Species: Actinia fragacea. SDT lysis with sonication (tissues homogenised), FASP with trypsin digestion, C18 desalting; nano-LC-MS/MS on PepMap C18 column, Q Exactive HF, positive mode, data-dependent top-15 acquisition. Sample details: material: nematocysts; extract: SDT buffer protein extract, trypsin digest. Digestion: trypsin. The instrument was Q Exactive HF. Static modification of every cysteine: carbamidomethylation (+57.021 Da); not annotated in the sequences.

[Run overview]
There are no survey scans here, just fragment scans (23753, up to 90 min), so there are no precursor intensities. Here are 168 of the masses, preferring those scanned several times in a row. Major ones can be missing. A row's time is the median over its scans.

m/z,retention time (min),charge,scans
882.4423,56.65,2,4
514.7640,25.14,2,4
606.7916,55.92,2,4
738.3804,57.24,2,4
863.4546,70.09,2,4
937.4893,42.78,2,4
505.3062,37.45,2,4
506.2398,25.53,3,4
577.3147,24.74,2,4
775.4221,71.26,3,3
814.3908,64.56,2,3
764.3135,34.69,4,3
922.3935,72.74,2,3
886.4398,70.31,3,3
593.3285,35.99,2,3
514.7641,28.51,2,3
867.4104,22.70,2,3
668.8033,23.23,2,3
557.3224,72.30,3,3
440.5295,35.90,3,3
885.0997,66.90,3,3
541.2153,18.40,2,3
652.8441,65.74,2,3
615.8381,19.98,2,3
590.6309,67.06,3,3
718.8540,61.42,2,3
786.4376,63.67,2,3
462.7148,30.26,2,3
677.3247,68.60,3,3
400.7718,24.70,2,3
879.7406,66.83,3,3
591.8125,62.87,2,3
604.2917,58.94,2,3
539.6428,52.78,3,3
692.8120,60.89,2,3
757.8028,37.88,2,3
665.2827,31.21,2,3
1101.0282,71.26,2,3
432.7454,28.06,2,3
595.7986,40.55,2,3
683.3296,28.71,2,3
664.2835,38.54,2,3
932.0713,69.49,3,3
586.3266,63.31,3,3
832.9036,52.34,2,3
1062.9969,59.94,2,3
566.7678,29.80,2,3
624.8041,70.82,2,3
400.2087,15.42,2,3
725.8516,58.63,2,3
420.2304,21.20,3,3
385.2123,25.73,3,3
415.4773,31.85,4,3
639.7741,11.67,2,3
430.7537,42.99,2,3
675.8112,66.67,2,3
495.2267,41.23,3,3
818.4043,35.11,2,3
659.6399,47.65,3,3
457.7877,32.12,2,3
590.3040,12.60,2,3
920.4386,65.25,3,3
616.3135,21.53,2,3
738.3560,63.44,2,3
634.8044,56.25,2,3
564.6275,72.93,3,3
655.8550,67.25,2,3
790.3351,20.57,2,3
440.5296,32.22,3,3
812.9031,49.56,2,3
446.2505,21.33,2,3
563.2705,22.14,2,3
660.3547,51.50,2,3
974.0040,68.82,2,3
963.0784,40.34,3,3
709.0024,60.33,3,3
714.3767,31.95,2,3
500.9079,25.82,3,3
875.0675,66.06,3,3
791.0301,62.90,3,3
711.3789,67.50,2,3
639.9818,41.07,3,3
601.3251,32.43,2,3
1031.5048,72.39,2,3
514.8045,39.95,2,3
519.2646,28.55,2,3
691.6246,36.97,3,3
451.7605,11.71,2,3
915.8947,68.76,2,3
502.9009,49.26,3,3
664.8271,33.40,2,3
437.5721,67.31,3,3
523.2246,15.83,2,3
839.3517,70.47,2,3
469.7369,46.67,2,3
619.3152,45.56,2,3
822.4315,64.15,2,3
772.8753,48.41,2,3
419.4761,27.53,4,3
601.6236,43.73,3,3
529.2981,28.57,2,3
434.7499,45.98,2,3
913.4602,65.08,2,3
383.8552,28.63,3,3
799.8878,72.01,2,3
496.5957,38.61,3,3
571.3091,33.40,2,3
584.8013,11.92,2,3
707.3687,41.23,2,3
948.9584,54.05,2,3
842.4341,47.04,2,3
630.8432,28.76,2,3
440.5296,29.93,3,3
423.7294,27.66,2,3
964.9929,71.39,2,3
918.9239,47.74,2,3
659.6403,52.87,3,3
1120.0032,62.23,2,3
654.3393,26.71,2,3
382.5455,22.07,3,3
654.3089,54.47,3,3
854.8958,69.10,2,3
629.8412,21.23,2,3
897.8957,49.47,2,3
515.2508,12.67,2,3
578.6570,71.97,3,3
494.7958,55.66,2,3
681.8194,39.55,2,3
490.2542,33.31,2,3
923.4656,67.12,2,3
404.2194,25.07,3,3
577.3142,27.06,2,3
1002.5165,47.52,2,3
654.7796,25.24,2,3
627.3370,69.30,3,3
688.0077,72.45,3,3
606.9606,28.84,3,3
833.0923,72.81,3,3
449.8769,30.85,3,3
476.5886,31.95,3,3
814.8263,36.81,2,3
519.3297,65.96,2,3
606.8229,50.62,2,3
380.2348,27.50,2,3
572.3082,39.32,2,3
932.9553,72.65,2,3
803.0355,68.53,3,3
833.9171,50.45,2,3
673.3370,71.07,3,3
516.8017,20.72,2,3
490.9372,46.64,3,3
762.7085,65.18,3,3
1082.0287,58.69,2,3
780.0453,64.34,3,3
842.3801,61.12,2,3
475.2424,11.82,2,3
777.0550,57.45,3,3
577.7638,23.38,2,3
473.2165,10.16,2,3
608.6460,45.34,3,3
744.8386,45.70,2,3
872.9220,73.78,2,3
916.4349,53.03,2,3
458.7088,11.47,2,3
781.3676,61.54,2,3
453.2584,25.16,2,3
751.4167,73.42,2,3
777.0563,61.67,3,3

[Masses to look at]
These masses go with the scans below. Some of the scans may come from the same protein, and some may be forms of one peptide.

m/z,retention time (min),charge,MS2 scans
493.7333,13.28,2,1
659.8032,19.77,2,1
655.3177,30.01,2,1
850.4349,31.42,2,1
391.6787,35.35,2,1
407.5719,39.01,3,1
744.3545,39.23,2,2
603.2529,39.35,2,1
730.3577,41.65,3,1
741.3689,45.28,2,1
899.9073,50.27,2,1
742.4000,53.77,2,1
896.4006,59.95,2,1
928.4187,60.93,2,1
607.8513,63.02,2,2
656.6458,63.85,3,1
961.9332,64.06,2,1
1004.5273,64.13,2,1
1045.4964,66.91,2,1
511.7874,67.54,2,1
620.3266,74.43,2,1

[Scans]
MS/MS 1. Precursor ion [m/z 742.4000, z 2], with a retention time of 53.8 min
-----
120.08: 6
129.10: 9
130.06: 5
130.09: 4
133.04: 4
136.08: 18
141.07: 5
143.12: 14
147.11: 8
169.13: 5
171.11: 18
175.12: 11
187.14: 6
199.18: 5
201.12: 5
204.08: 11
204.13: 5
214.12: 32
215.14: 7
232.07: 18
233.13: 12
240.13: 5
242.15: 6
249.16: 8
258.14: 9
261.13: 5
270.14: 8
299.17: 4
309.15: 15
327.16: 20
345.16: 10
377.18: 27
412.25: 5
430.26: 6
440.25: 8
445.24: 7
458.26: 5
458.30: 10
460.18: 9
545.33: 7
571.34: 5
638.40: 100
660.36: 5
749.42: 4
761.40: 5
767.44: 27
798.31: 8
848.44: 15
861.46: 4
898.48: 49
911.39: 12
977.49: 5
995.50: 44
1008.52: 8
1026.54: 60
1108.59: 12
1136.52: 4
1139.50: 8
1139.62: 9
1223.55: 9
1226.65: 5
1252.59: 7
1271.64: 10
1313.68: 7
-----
ID: GLSSIQMEPGPVIR
Reliability: 99%
Could also be: -
Protein: Cyclic GMP-AMP synthase-like (LOC116295534, A0A6P8I2W2, Actinia tenebrosa)
Annotated peaks: {"a2": 143.12, "b2": 171.11, "y1": 175.12, "LS internal": 201.12, "b3-H2O": 240.13, "IQ internal": 242.15, "b3": 258.14, "b4-H2O": 327.16, "a5": 430.26, "b5-H2O": 440.25, "b5": 458.26, "y6": 638.40, "y7-H2O": 749.42, "y7": 767.44, "y8": 898.48, "y9-H2O": 1008.52, "y9": 1026.54, "y10": 1139.62, "y11": 1226.65, "y12": 1313.68}

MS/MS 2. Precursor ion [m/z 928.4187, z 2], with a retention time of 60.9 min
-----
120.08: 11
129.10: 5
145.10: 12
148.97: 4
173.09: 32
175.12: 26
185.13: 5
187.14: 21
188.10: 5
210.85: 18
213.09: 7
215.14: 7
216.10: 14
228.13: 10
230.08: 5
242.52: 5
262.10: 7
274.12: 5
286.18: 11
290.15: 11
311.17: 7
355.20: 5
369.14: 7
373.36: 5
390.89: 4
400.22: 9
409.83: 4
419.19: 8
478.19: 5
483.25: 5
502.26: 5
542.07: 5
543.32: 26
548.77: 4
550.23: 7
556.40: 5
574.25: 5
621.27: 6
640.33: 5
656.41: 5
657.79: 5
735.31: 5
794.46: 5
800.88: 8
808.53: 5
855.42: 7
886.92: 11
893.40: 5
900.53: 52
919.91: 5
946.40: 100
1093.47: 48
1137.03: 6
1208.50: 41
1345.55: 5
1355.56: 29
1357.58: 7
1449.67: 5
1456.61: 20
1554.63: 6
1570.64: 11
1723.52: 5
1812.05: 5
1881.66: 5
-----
ID: TALNTFDFPNNAMEDR
Reliability: 99%
Could also be: -
Protein: F-actin-uncapping protein LRRC16A-like isoform X1 (LOC116297813, A0A6P8I388, Actinia tenebrosa)
Annotated peaks: {"imm(F)": 120.08, "a2": 145.10, "b2": 173.09, "y1": 175.12, "AL internal": 185.13, "NT-CO internal": 188.10, "NT internal": 216.10, "LN internal": 228.13, "b3": 286.18, "y2": 290.15, "b4": 400.22, "y3": 419.19, "NTFD internal": 478.19, "b5-H2O": 483.25, "y4": 550.23, "y5": 621.27, "y6": 735.31, "b8-NH3": 893.40, "p-NH3^2": 919.91, "y8": 946.40, "y9": 1093.47, "y10": 1208.50, "y11": 1355.56, "y12": 1456.61, "y13": 1570.64}

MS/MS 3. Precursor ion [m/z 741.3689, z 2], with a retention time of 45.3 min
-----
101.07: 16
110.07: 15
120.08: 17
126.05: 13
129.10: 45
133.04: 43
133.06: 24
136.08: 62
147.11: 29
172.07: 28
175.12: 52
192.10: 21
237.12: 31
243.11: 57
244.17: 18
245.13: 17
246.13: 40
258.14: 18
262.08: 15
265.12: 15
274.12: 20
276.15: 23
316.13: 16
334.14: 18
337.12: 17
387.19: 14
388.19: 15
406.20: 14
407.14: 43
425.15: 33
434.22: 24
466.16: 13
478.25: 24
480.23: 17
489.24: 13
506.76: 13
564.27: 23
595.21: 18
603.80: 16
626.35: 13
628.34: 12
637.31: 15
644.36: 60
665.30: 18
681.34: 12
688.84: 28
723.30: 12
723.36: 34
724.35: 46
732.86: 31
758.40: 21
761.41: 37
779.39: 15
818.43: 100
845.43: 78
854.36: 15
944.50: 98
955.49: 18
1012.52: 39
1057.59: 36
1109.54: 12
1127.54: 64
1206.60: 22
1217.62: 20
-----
ID: YTCIVSNPLGTEK
Reliability: 99%
Could also be: -
Protein: Mucosa-associated lymphoid tissue lymphoma translocation protein 1-like (LOC116307519, A0A6P8J724, Actinia tenebrosa)
Annotated peaks: {"y1-H2O": 129.10, "imm(C(cam))": 133.04, "imm(Y)": 136.08, "y1": 147.11, "a2": 237.12, "y2-H2O": 258.14, "b2": 265.12, "y2": 276.15, "b3-H2O": 407.14, "b3": 425.15, "y4": 434.22, "y6-H2O": 626.35, "b5": 637.31, "y6": 644.36, "p-NH3^2": 732.86, "y7": 758.40, "y8": 845.43, "y9": 944.50, "y10": 1057.59, "y11": 1217.62}

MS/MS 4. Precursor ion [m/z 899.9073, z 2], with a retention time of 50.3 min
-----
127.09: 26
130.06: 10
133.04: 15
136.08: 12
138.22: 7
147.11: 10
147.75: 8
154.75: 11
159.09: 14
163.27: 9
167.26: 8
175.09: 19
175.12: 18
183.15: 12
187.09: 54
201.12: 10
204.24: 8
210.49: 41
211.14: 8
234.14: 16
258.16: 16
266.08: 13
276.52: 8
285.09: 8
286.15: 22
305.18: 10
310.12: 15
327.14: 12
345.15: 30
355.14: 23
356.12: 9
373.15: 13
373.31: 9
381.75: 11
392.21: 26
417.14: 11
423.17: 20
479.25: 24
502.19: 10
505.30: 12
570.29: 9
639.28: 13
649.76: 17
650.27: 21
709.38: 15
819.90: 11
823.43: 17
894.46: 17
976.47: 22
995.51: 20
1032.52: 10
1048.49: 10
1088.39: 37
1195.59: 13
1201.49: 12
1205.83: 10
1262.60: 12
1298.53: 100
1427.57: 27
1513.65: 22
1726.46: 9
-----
ID: VWDDCQTANGFISASK
Reliability: 99%
Could also be: -
Protein: Cyclic GMP-AMP synthase-like (LOC116295534, A0A6P8I2W2, Actinia tenebrosa)
Annotated peaks: {"imm(C(cam))": 133.04, "y1": 147.11, "imm(W)": 159.09, "y2": 234.14, "a2": 258.16, "b2": 286.15, "y3": 305.18, "y4": 392.21, "WDD internal": 417.14, "y5": 505.30, "y7": 709.38, "y8": 823.43, "y9": 894.46, "y10": 995.51, "y14": 1513.65}

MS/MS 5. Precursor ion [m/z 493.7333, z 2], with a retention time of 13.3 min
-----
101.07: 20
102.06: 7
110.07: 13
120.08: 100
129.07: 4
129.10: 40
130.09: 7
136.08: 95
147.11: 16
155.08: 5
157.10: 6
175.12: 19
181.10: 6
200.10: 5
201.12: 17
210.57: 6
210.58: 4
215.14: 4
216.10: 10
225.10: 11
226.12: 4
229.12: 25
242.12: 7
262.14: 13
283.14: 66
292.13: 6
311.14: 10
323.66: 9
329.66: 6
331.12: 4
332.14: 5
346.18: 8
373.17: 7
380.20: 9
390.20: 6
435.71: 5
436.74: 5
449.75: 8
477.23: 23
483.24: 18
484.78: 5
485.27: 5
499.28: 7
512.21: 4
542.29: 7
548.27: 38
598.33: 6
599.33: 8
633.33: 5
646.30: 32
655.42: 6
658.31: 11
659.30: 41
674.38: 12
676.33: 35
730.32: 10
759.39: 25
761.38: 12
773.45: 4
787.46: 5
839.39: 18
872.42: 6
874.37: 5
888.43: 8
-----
ID: FYQASQDK
Reliability: 99%
Could also be: -
Protein: F-actin-uncapping protein LRRC16A-like isoform X1 (LOC116297813, A0A6P8I388, Actinia tenebrosa)
Annotated peaks: {"imm(Q)": 101.07, "imm(F)": 120.08, "y1-H2O": 129.10, "y1-NH3": 130.09, "imm(Y)": 136.08, "y1": 147.11, "QA internal": 200.10, "SQ internal": 216.10, "y2": 262.14, "a2": 283.14, "YQ internal": 292.13, "b2": 311.14, "y6-H2O^2": 329.66, "SQD internal": 331.12, "y3-NH3": 373.17, "y3": 390.20, "y4": 477.23, "y5": 548.27, "y6-H2O": 658.31, "y6-NH3": 659.30, "y6": 676.33, "y7": 839.39}

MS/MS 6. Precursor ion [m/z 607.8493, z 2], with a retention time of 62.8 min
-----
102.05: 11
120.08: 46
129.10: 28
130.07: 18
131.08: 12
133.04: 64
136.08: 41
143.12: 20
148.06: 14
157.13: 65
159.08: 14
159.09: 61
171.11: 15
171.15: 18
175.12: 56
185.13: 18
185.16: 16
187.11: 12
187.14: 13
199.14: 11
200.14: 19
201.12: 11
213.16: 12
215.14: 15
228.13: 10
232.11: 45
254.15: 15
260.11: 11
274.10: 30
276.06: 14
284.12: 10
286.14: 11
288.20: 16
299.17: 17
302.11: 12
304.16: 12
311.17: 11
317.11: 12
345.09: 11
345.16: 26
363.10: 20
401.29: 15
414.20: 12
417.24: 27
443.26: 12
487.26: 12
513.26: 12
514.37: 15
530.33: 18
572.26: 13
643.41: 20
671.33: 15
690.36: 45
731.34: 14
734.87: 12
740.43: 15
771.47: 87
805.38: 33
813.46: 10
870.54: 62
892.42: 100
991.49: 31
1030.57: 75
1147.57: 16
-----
ID: AICVQEILLR
Reliability: 99%
Could also be: -
Protein: Mucosa-associated lymphoid tissue lymphoma translocation protein 1-like (LOC116307519, A0A6P8J724, Actinia tenebrosa)
Annotated peaks: {"imm(E)": 102.05, "imm(C(cam))": 133.04, "a2": 157.13, "y1": 175.12, "b2": 185.13, "y2": 288.20, "b3": 345.16, "y3": 401.29, "y4": 514.37, "y5": 643.41, "y6": 771.47, "y7": 870.54, "y8": 1030.57}

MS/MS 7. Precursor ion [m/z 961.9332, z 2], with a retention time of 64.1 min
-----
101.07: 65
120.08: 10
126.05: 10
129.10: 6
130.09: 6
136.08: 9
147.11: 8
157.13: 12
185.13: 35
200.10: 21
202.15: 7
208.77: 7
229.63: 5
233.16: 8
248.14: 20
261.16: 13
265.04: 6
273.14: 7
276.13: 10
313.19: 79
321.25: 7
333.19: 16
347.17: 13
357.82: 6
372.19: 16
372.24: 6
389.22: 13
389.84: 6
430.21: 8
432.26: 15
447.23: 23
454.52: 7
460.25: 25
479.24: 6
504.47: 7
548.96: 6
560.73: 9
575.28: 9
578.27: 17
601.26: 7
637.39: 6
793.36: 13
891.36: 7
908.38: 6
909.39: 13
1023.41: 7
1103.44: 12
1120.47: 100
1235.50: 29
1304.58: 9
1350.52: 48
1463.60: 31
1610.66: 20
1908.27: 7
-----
ID: LAQFLDDPDDNTMNWK
Reliability: 99%
Could also be: -
Protein: Mucosa-associated lymphoid tissue lymphoma translocation protein 1-like (LOC116307519, A0A6P8J724, Actinia tenebrosa)
Annotated peaks: {"imm(Q)": 101.07, "imm(F)": 120.08, "y1-H2O": 129.10, "y1-NH3": 130.09, "y1": 147.11, "a2": 157.13, "b2": 185.13, "AQ internal": 200.10, "FL-CO internal": 233.16, "QF-CO internal": 248.14, "FL internal": 261.16, "QF internal": 276.13, "b3": 313.19, "y2": 333.19, "AQF internal": 347.17, "QFL internal": 389.22, "y3-NH3": 430.21, "a4": 432.26, "y3": 447.23, "b4": 460.25, "y9^2": 560.73, "y4": 578.27, "y6": 793.36, "y7-NH3": 891.36, "y7": 908.38, "y8": 1023.41, "y9-NH3": 1103.44, "y9": 1120.47, "y10": 1235.50, "y11": 1350.52, "y12": 1463.60, "y13": 1610.66}

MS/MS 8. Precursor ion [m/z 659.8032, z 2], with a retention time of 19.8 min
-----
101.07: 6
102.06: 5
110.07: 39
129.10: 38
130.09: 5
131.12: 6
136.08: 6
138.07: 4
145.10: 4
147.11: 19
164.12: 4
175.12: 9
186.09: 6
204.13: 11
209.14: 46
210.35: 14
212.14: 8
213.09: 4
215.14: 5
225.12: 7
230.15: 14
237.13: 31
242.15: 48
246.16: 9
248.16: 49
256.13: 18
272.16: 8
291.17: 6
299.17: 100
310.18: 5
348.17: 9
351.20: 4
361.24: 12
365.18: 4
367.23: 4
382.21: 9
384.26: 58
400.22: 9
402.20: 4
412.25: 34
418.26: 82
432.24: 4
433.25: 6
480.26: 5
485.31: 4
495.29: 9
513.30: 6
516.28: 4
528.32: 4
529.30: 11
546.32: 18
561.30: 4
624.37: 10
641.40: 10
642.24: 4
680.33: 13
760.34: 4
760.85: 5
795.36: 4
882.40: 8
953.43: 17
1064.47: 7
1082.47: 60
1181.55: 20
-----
ID: HVEASDAEAYAR
Reliability: 99%
Could also be: -
Protein: Ras-related protein Rab-21 (LOC116289400, A0A6P8HAK0, Actinia tenebrosa)
Annotated peaks: {"imm(E)": 102.06, "imm(H)": 110.07, "imm(Y)": 136.08, "y1": 175.12, "a2": 209.14, "b2": 237.13, "y2": 246.16, "b3-H2O": 348.17, "y4": 480.26, "y6": 680.33, "y7": 795.36, "y8": 882.40, "y9": 953.43, "y10-H2O": 1064.47, "y10": 1082.47, "y11": 1181.55}

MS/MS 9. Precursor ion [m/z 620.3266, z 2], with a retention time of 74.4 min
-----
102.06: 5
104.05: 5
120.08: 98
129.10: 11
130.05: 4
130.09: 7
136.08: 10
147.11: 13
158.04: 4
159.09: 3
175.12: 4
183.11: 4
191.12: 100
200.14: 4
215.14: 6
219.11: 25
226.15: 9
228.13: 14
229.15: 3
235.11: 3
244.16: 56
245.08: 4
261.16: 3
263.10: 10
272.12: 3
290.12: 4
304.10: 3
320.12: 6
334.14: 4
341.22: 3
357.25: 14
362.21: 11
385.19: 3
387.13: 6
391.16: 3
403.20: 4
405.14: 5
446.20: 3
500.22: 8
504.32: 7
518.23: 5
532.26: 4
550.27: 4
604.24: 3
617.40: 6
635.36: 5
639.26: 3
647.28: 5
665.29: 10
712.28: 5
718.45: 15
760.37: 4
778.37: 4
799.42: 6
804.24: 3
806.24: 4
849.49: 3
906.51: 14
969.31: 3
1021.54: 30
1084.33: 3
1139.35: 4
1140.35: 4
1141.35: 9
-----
ID: AFDGMTLFLPK
Reliability: 99%
Could also be: -
Protein: Piwi-like protein 1 (LOC116294737, A0A6P8HSQ4, Actinia tenebrosa)
Annotated peaks: {"imm(M)": 104.05, "imm(F)": 120.08, "y1-H2O": 129.10, "y1-NH3": 130.09, "y1": 147.11, "a2": 191.12, "TL internal": 215.14, "b2": 219.11, "y2-H2O": 226.15, "FD-CO internal": 235.11, "y2": 244.16, "LF internal": 261.16, "FD internal": 263.10, "GMT internal": 290.12, "DGM internal": 304.10, "FDG internal": 320.12, "b3": 334.14, "y3": 357.25, "TLF internal": 362.21, "b4": 391.16, "GMTL internal": 403.20, "DGMT internal": 405.14, "y4": 504.32, "y5": 617.40, "y6": 718.45, "y7": 849.49, "y8": 906.51, "y9": 1021.54}

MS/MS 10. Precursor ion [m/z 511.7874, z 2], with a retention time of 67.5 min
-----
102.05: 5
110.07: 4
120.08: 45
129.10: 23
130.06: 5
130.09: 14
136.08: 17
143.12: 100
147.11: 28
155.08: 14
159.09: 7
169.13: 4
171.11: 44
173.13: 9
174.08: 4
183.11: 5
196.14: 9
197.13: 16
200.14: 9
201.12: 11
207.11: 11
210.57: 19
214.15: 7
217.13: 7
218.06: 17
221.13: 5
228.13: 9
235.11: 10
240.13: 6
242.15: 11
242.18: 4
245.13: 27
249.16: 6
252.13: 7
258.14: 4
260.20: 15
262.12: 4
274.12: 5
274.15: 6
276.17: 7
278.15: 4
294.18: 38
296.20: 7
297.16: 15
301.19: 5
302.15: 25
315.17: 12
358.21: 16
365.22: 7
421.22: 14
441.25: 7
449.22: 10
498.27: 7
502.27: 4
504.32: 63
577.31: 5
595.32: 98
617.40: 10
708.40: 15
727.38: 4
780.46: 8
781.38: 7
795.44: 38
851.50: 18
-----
ID: GGISLPGFFK
Reliability: 99%
Could also be: -
Protein: F-actin-uncapping protein LRRC16A-like isoform X1 (LOC116297813, A0A6P8I388, Actinia tenebrosa)
Annotated peaks: {"imm(F)": 120.08, "y1-H2O": 129.10, "y1-NH3": 130.09, "y1": 147.11, "a3": 200.14, "b3": 228.13, "GIS-H2O internal": 240.13, "GIS internal": 258.14, "y2-H2O": 276.17, "y2": 294.18, "b4-H2O": 297.16, "PGF internal": 302.15, "b4": 315.17, "y3": 441.25, "PGFF internal": 449.22, "y4": 498.27, "y5": 595.32, "y6": 708.40, "y7": 795.44}

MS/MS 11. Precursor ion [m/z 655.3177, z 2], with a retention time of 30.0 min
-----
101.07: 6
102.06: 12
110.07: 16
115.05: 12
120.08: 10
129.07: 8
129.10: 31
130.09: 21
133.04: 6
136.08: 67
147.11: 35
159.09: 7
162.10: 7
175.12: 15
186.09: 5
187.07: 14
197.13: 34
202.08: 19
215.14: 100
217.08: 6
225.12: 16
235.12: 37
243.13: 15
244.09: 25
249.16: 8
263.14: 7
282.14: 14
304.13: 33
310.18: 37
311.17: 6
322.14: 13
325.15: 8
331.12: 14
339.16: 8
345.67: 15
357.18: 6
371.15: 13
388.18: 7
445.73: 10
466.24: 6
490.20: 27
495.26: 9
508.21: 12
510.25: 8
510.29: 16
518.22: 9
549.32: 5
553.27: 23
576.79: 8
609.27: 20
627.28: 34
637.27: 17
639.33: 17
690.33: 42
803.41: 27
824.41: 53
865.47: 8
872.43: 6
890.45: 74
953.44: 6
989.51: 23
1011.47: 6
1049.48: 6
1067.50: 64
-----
ID: EIGGEGQESLYK
Reliability: 99%
Could also be: -
Protein: Rab GTPase-activating protein 1-like isoform X1 (LOC116296915, A0A6P8I863, Actinia tenebrosa)
Annotated peaks: {"imm(Q)": 101.07, "a1": 102.06, "y1-H2O": 129.10, "y1-NH3": 130.09, "imm(Y)": 136.08, "y1": 147.11, "a2": 215.14, "b2-H2O": 225.12, "b2": 243.13, "GGE internal": 244.09, "b3-H2O": 282.14, "y2": 310.18, "b4-H2O": 339.16, "b4": 357.18, "y4": 510.29, "y5": 639.33, "y7": 824.41, "y10-H2O": 1049.48, "y10": 1067.50}
Likely interfering peptide: GTYVSIHSSGFR, 2+, precursor 655.83. Ions: y1 175.12, b3 322.14, y4 466.24, y5 553.27, y6 690.33, y7 803.41, y8 890.45, y9 989.51

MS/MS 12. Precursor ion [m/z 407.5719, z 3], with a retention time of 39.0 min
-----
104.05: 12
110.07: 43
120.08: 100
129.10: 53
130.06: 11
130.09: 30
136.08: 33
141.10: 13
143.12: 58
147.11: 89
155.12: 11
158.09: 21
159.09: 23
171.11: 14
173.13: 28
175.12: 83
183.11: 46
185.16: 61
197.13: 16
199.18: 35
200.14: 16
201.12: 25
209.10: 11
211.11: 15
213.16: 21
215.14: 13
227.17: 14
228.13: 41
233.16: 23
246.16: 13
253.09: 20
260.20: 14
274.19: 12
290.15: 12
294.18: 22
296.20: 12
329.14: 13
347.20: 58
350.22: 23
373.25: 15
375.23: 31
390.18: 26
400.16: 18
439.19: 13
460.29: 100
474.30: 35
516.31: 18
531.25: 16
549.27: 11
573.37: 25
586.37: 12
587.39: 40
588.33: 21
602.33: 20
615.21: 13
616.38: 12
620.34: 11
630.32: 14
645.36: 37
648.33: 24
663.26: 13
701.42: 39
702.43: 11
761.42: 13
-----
ID: KFDGTVILTAR
Reliability: 99%
Could also be: -
Protein: carbonyl reductase (NADPH) (LOC116298141, A0A6P8I3G2, Actinia tenebrosa)
Annotated peaks: {"imm(F)": 120.08, "y1-NH3": 158.09, "y1": 175.12, "y2": 246.16, "y3": 347.20, "y4": 460.29, "b5-H2O": 531.25, "b5": 549.27, "y5": 573.37, "a6": 620.34, "b6-H2O": 630.32, "b6": 648.33, "b7": 761.42}

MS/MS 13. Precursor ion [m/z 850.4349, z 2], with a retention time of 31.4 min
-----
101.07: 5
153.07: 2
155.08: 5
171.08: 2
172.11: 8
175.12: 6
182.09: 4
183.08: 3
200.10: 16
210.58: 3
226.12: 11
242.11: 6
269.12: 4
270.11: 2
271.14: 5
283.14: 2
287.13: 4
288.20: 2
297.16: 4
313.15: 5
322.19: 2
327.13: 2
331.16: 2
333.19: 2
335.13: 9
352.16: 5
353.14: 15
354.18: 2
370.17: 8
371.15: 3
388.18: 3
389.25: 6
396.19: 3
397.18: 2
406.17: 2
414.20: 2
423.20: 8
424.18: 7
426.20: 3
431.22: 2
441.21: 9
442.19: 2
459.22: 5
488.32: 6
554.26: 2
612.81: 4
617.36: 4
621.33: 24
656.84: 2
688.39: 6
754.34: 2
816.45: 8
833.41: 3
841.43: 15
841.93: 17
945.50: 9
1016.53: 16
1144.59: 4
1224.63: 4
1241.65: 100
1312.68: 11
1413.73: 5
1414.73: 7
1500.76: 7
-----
ID: QASTAPQAEQAEVTIR
Reliability: 99%
Could also be: -
Protein: carbonyl reductase (NADPH) (LOC116298141, A0A6P8I3G2, Actinia tenebrosa)
Annotated peaks: {"a1": 101.07, "a2": 172.11, "y1": 175.12, "b2-H2O": 182.09, "b2-NH3": 183.08, "b2": 200.10, "PQ internal": 226.12, "b3-H2O": 269.12, "b3-NH3": 270.11, "b3": 287.13, "y2": 288.20, "APQ internal": 297.16, "ASTA internal": 331.16, "b4-H2O": 370.17, "b4-NH3": 371.15, "b4": 388.18, "y3": 389.25, "PQAE internal": 426.20, "a5": 431.22, "b5-H2O": 441.21, "b5-NH3": 442.19, "b5": 459.22, "y4": 488.32, "PQAEQ internal": 554.26, "y11-NH3^2": 612.81, "y5": 617.36, "y11^2": 621.33, "y12^2": 656.84, "y6": 688.39, "y7": 816.45, "p-H2O^2": 841.43, "p-H2O^2 iso1": 841.93, "y8": 945.50, "y9": 1016.53, "y10": 1144.59, "y11-NH3": 1224.63, "y11": 1241.65, "y12": 1312.68, "y13": 1413.73, "y13 iso1": 1414.73, "y14": 1500.76}

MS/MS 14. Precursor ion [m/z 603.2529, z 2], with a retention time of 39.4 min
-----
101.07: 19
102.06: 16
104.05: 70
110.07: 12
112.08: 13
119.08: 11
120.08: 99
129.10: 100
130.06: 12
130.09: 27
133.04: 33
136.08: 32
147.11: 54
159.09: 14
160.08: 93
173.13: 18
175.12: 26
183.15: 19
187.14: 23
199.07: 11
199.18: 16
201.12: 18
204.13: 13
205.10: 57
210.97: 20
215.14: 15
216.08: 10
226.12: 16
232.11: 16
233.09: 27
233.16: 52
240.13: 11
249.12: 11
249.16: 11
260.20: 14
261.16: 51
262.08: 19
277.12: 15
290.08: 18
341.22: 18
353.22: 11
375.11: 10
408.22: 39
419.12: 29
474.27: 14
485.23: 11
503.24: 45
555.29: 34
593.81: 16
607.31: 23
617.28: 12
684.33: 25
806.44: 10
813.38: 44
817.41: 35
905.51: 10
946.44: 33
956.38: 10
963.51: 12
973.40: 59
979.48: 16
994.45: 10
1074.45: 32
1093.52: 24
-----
ID: MTCEEFFNK
Reliability: 99%
Could also be: -
Protein: Amine oxidase (LOC116296481, A0A6P8HYH7, Actinia tenebrosa)
Annotated peaks: {"imm(E)": 102.06, "imm(M)": 104.05, "imm(F)": 120.08, "y1-H2O": 129.10, "y1-NH3": 130.09, "imm(C(cam))": 133.04, "y1": 147.11, "a2": 205.10, "b2": 233.09, "y2": 261.16, "b3-H2O": 375.11, "y3": 408.22, "CEE internal": 419.12, "y4": 555.29, "y5": 684.33, "y6": 813.38, "y7-NH3": 956.38, "y7": 973.40, "y8": 1074.45}

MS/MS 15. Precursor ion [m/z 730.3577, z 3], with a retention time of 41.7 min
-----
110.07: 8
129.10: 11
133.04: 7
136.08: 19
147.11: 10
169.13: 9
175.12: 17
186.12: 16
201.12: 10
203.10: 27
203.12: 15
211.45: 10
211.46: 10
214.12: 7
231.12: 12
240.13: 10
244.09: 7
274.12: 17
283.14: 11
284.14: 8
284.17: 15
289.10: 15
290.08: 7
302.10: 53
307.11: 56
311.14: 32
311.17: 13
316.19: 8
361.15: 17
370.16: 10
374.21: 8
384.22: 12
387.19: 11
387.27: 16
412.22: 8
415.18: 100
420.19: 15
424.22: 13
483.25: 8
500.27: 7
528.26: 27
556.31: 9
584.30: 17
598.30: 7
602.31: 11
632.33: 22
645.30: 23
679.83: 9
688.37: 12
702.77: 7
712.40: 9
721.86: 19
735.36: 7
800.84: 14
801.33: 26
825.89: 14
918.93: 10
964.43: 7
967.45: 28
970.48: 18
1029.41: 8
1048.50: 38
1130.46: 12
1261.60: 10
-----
ID: no confident match

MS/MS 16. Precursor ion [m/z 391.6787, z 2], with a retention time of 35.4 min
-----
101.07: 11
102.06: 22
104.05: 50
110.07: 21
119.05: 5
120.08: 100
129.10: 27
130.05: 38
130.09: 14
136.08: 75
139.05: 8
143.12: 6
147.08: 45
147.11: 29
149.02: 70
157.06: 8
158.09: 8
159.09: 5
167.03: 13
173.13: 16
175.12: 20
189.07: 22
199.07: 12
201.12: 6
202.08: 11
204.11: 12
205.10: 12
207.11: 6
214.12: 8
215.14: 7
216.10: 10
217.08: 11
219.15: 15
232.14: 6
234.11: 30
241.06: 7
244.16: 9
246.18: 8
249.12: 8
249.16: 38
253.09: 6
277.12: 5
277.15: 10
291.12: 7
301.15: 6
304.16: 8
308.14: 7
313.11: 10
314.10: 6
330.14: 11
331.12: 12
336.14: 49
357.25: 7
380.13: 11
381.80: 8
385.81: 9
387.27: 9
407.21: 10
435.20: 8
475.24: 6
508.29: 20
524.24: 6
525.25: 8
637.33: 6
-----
ID: MGFVNSQ
Reliability: 95%
Could also be: -
Protein: Universal stress protein A-like protein (LOC116304091, A0A6P8IRU8, Actinia tenebrosa)
Annotated peaks: {"imm(Q)": 101.07, "imm(M)": 104.05, "imm(F)": 120.08, "y1-NH3": 130.05, "y1": 147.08, "b2": 189.07, "y2-H2O": 216.10, "y2-NH3": 217.08, "y2": 234.11, "VNS internal": 301.15, "GFV internal": 304.16, "a3": 308.14, "y3-H2O": 330.14, "y3-NH3": 331.12, "b3": 336.14, "a4": 407.21, "b4": 435.20}

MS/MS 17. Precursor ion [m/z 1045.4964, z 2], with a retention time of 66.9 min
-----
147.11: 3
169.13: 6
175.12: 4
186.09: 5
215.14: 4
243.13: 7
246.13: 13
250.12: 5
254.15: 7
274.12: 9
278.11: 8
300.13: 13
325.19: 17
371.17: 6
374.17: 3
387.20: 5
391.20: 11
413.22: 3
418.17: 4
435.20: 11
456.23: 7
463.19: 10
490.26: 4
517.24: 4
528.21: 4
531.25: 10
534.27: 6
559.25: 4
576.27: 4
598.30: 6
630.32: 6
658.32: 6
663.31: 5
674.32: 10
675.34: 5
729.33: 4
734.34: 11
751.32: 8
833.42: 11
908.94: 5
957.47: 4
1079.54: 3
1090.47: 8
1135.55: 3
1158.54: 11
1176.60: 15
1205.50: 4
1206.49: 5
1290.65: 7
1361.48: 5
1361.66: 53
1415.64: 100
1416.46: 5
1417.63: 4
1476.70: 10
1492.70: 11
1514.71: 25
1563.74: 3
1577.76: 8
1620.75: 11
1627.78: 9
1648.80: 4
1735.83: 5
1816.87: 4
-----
ID: GQNYIVPIDAETDWTPDR
Reliability: 99%
Could also be: -
Protein: Mucosa-associated lymphoid tissue lymphoma translocation protein 1-like (LOC116307519, A0A6P8J724, Actinia tenebrosa)
Annotated peaks: {"y1": 175.12, "b2": 186.09, "b3": 300.13, "y3": 387.20, "NYI internal": 391.20, "a4": 435.20, "b4": 463.19, "NYIV internal": 490.26, "b5-NH3": 559.25, "b5": 576.27, "b6-NH3": 658.32, "y5": 674.32, "b6": 675.34, "y9": 1090.47, "y10": 1205.50, "y10 iso1": 1206.49, "y12": 1415.64, "y13": 1514.71, "y14": 1627.78}

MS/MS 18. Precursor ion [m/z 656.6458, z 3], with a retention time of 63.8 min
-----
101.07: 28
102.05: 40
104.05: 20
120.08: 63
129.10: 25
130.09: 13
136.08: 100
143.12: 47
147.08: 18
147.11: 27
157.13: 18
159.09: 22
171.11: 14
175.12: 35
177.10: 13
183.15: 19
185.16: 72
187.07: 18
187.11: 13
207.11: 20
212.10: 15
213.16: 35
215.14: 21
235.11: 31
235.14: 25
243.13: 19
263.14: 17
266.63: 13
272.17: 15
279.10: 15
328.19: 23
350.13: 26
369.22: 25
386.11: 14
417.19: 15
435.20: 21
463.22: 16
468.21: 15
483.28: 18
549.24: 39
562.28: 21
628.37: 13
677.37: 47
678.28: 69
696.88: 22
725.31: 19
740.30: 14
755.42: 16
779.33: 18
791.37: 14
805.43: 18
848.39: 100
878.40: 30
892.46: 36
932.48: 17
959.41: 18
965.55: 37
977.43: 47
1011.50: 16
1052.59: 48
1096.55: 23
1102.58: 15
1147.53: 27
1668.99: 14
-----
ID: VLDYAMQGLEGIENCQK
Reliability: 99%
Could also be: -
Protein: Beta-catenin-like protein 1 (LOC116289572, A0A6P8H7J4, Actinia tenebrosa)
Annotated peaks: {"imm(Q)": 101.07, "imm(E)": 102.05, "imm(M)": 104.05, "y1-H2O": 129.10, "y1-NH3": 130.09, "imm(Y)": 136.08, "y1": 147.11, "a2": 185.16, "b2": 213.16, "b3": 328.19, "DYA internal": 350.13, "y3-H2O": 417.19, "y3": 435.20, "LDYA internal": 463.22, "y4": 549.24, "b5": 562.28, "y5": 678.28, "y6": 791.37, "y7": 848.39, "b8": 878.40, "y8": 977.43, "y10": 1147.53}

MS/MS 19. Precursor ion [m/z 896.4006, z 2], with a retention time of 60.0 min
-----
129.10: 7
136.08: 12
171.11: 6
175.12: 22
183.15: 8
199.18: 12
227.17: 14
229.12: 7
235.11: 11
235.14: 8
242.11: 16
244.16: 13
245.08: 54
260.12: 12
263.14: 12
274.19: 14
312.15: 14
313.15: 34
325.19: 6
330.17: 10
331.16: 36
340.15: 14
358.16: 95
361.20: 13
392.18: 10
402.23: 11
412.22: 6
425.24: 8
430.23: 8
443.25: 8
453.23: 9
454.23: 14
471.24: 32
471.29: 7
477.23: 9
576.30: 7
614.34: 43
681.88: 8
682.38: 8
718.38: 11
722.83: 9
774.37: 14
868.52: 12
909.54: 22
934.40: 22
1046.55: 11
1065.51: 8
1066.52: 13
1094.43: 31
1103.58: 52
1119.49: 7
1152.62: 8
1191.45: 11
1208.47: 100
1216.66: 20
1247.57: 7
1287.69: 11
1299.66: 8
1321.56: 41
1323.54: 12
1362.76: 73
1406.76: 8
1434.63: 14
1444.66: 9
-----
ID: EDILINCCCPGWVR
Reliability: 99%
Could also be: -
Protein: carbonyl reductase (NADPH) (LOC116298141, A0A6P8I3G2, Actinia tenebrosa)
Annotated peaks: {"y1": 175.12, "IL-CO internal": 199.18, "IL internal": 227.17, "DI internal": 229.12, "b2": 245.08, "y2": 274.19, "a3": 330.17, "b3-H2O": 340.15, "b3": 358.16, "a4": 443.25, "b4-H2O": 453.23, "b4": 471.24, "y5": 614.34, "y6": 774.37, "y7": 934.40, "y8": 1094.43, "y9-NH3": 1191.45, "y9": 1208.47, "y10": 1321.56, "y11": 1434.63}
Likely interfering peptide: VYELAIGGTAVGTGLNTR, 2+, precursor 896.49. Ions: b2 263.14, b3 392.18, b5 576.30, y7 718.38, y11 1046.55, y12 1103.58, y13 1216.66, y14 1287.69

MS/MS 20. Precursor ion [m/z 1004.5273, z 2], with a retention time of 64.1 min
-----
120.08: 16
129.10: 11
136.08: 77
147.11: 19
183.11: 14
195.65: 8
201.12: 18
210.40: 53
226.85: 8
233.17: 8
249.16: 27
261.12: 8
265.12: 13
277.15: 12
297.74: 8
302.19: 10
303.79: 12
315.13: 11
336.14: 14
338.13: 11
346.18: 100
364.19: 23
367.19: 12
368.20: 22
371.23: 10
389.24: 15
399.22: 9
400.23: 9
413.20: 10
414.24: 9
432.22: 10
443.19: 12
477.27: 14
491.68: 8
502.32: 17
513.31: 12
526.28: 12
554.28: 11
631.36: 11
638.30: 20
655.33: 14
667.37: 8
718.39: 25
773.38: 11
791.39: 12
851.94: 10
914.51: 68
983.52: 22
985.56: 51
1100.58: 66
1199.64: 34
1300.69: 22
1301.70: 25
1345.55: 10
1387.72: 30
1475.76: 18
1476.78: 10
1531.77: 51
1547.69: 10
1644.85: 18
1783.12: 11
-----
ID: VTYLGSSTVDAPVSEIELK
Reliability: 99%
Could also be: -
Protein: Rab GTPase-activating protein 1-like isoform X1 (LOC116296915, A0A6P8I863, Actinia tenebrosa)
Annotated peaks: {"y1-H2O": 129.10, "imm(Y)": 136.08, "y1": 147.11, "b2-H2O": 183.11, "b2": 201.12, "YL-CO internal": 249.16, "TY internal": 265.12, "YL internal": 277.15, "b3-H2O": 346.18, "b3": 364.19, "y3-H2O": 371.23, "y3": 389.24, "PVSE internal": 413.20, "b4": 477.27, "y4": 502.32, "PVSEI internal": 526.28, "y5": 631.36, "PVSEIE internal": 655.33, "y6": 718.39, "b8-H2O": 791.39, "y8": 914.51, "y9": 985.56, "y10": 1100.58, "y11": 1199.64, "y12": 1300.69, "y12 iso1": 1301.70, "y13": 1387.72, "y15": 1531.77, "y16": 1644.85}

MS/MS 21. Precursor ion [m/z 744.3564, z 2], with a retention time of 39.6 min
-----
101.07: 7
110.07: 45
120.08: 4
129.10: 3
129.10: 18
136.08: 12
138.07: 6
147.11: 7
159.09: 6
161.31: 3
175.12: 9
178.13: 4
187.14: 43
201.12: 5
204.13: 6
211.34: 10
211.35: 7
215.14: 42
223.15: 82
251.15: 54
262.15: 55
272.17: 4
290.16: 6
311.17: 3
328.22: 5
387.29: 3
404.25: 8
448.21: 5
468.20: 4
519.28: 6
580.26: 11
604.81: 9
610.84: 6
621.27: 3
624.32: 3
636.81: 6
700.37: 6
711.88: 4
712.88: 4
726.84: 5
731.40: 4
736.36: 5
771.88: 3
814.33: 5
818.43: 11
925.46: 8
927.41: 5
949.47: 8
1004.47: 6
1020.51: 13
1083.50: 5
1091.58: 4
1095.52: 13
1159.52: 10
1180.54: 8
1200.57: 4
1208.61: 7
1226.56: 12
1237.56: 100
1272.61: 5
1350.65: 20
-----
ID: HIGCAMSGLIADSR
Reliability: 99%
Could also be: -
Protein: Proteasome subunit alpha type (LOC116305451, A0A6P8IZM9, Actinia tenebrosa)
Annotated peaks: {"imm(H)": 110.07, "y1": 175.12, "a2": 223.15, "b2": 251.15, "y2": 262.15, "b3-H2O": 290.16, "y4": 448.21, "b4": 468.20, "y7": 731.40, "b8": 814.33, "y8": 818.43, "b9": 927.41, "y9": 949.47, "y10": 1020.51, "y11": 1180.54, "b12": 1226.56, "y12": 1237.56, "y13": 1350.65}

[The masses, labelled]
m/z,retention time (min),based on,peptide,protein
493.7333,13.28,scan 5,FYQASQDK,F-actin-uncapping protein LRRC16A-like isoform X1 (A0A6P8I388)
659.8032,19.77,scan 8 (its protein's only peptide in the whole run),HVEASDAEAYAR,Ras-related protein Rab-21 (A0A6P8HAK0) (rests on one peptide)
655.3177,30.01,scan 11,EIGGEGQESLYK,Rab GTPase-activating protein 1-like isoform X1 (A0A6P8I863)
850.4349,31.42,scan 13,QASTAPQAEQAEVTIR,carbonyl reductase (NADPH) (A0A6P8I3G2)
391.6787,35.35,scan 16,MGFVNSQ,Universal stress protein A-like protein (A0A6P8IRU8)
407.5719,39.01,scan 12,KFDGTVILTAR,carbonyl reductase (NADPH) (A0A6P8I3G2)
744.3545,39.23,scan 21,HIGCAMSGLIADSR,Proteasome subunit alpha type (A0A6P8IZM9)
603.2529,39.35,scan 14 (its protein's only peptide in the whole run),MTCEEFFNK,Amine oxidase (A0A6P8HYH7) (rests on one peptide)
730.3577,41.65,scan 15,not assigned,-
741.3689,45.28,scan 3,YTCIVSNPLGTEK,Mucosa-associated lymphoid tissue lymphoma translocation protein 1-like (A0A6P8J724)
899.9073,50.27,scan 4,VWDDCQTANGFISASK,Cyclic GMP-AMP synthase-like (A0A6P8I2W2)
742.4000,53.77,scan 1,GLSSIQMEPGPVIR,Cyclic GMP-AMP synthase-like (A0A6P8I2W2)
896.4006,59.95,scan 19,EDILINCCCPGWVR,carbonyl reductase (NADPH) (A0A6P8I3G2)
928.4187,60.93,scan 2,TALNTFDFPNNAMEDR,F-actin-uncapping protein LRRC16A-like isoform X1 (A0A6P8I388)
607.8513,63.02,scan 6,AICVQEILLR,Mucosa-associated lymphoid tissue lymphoma translocation protein 1-like (A0A6P8J724)
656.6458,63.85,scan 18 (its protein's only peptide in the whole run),VLDYAMQGLEGIENCQK,Beta-catenin-like protein 1 (A0A6P8H7J4) (rests on one peptide)
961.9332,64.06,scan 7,LAQFLDDPDDNTMNWK,Mucosa-associated lymphoid tissue lymphoma translocation protein 1-like (A0A6P8J724)
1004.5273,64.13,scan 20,VTYLGSSTVDAPVSEIELK,Rab GTPase-activating protein 1-like isoform X1 (A0A6P8I863)
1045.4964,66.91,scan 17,GQNYIVPIDAETDWTPDR,Mucosa-associated lymphoid tissue lymphoma translocation protein 1-like (A0A6P8J724)
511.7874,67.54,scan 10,GGISLPGFFK,F-actin-uncapping protein LRRC16A-like isoform X1 (A0A6P8I388)
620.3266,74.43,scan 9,AFDGMTLFLPK,Piwi-like protein 1 (A0A6P8HSQ4)

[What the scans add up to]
- Scans 1 and 4: 2 peptides of Cyclic GMP-AMP synthase-like (LOC116295534, A0A6P8I2W2, Actinia tenebrosa). These scans cover residues 211-226 and 257-270 of its 475 residues.
- Scans 2, 5 and 10: 3 peptides of F-actin-uncapping protein LRRC16A-like isoform X1 (LOC116297813, A0A6P8I388, Actinia tenebrosa). These scans cover residues 283-298, 773-780 and 1119-1128 of its 1673 residues.
- Scans 3, 6, 7 and 17: 4 peptides of Mucosa-associated lymphoid tissue lymphoma translocation protein 1-like (LOC116307519, A0A6P8J724, Actinia tenebrosa). These scans cover residues 25-40, 171-183 and 391-418 of its 702 residues.
- Scans 11 and 20: 2 peptides of Rab GTPase-activating protein 1-like isoform X1 (LOC116296915, A0A6P8I863, Actinia tenebrosa). These scans cover residues 197-215 and 665-676 of its 1102 residues.
- Scans 12, 13 and 19: 3 peptides of carbonyl reductase (NADPH) (LOC116298141, A0A6P8I3G2, Actinia tenebrosa). These scans cover residues 26-36, 95-110 and 215-228 of its 272 residues.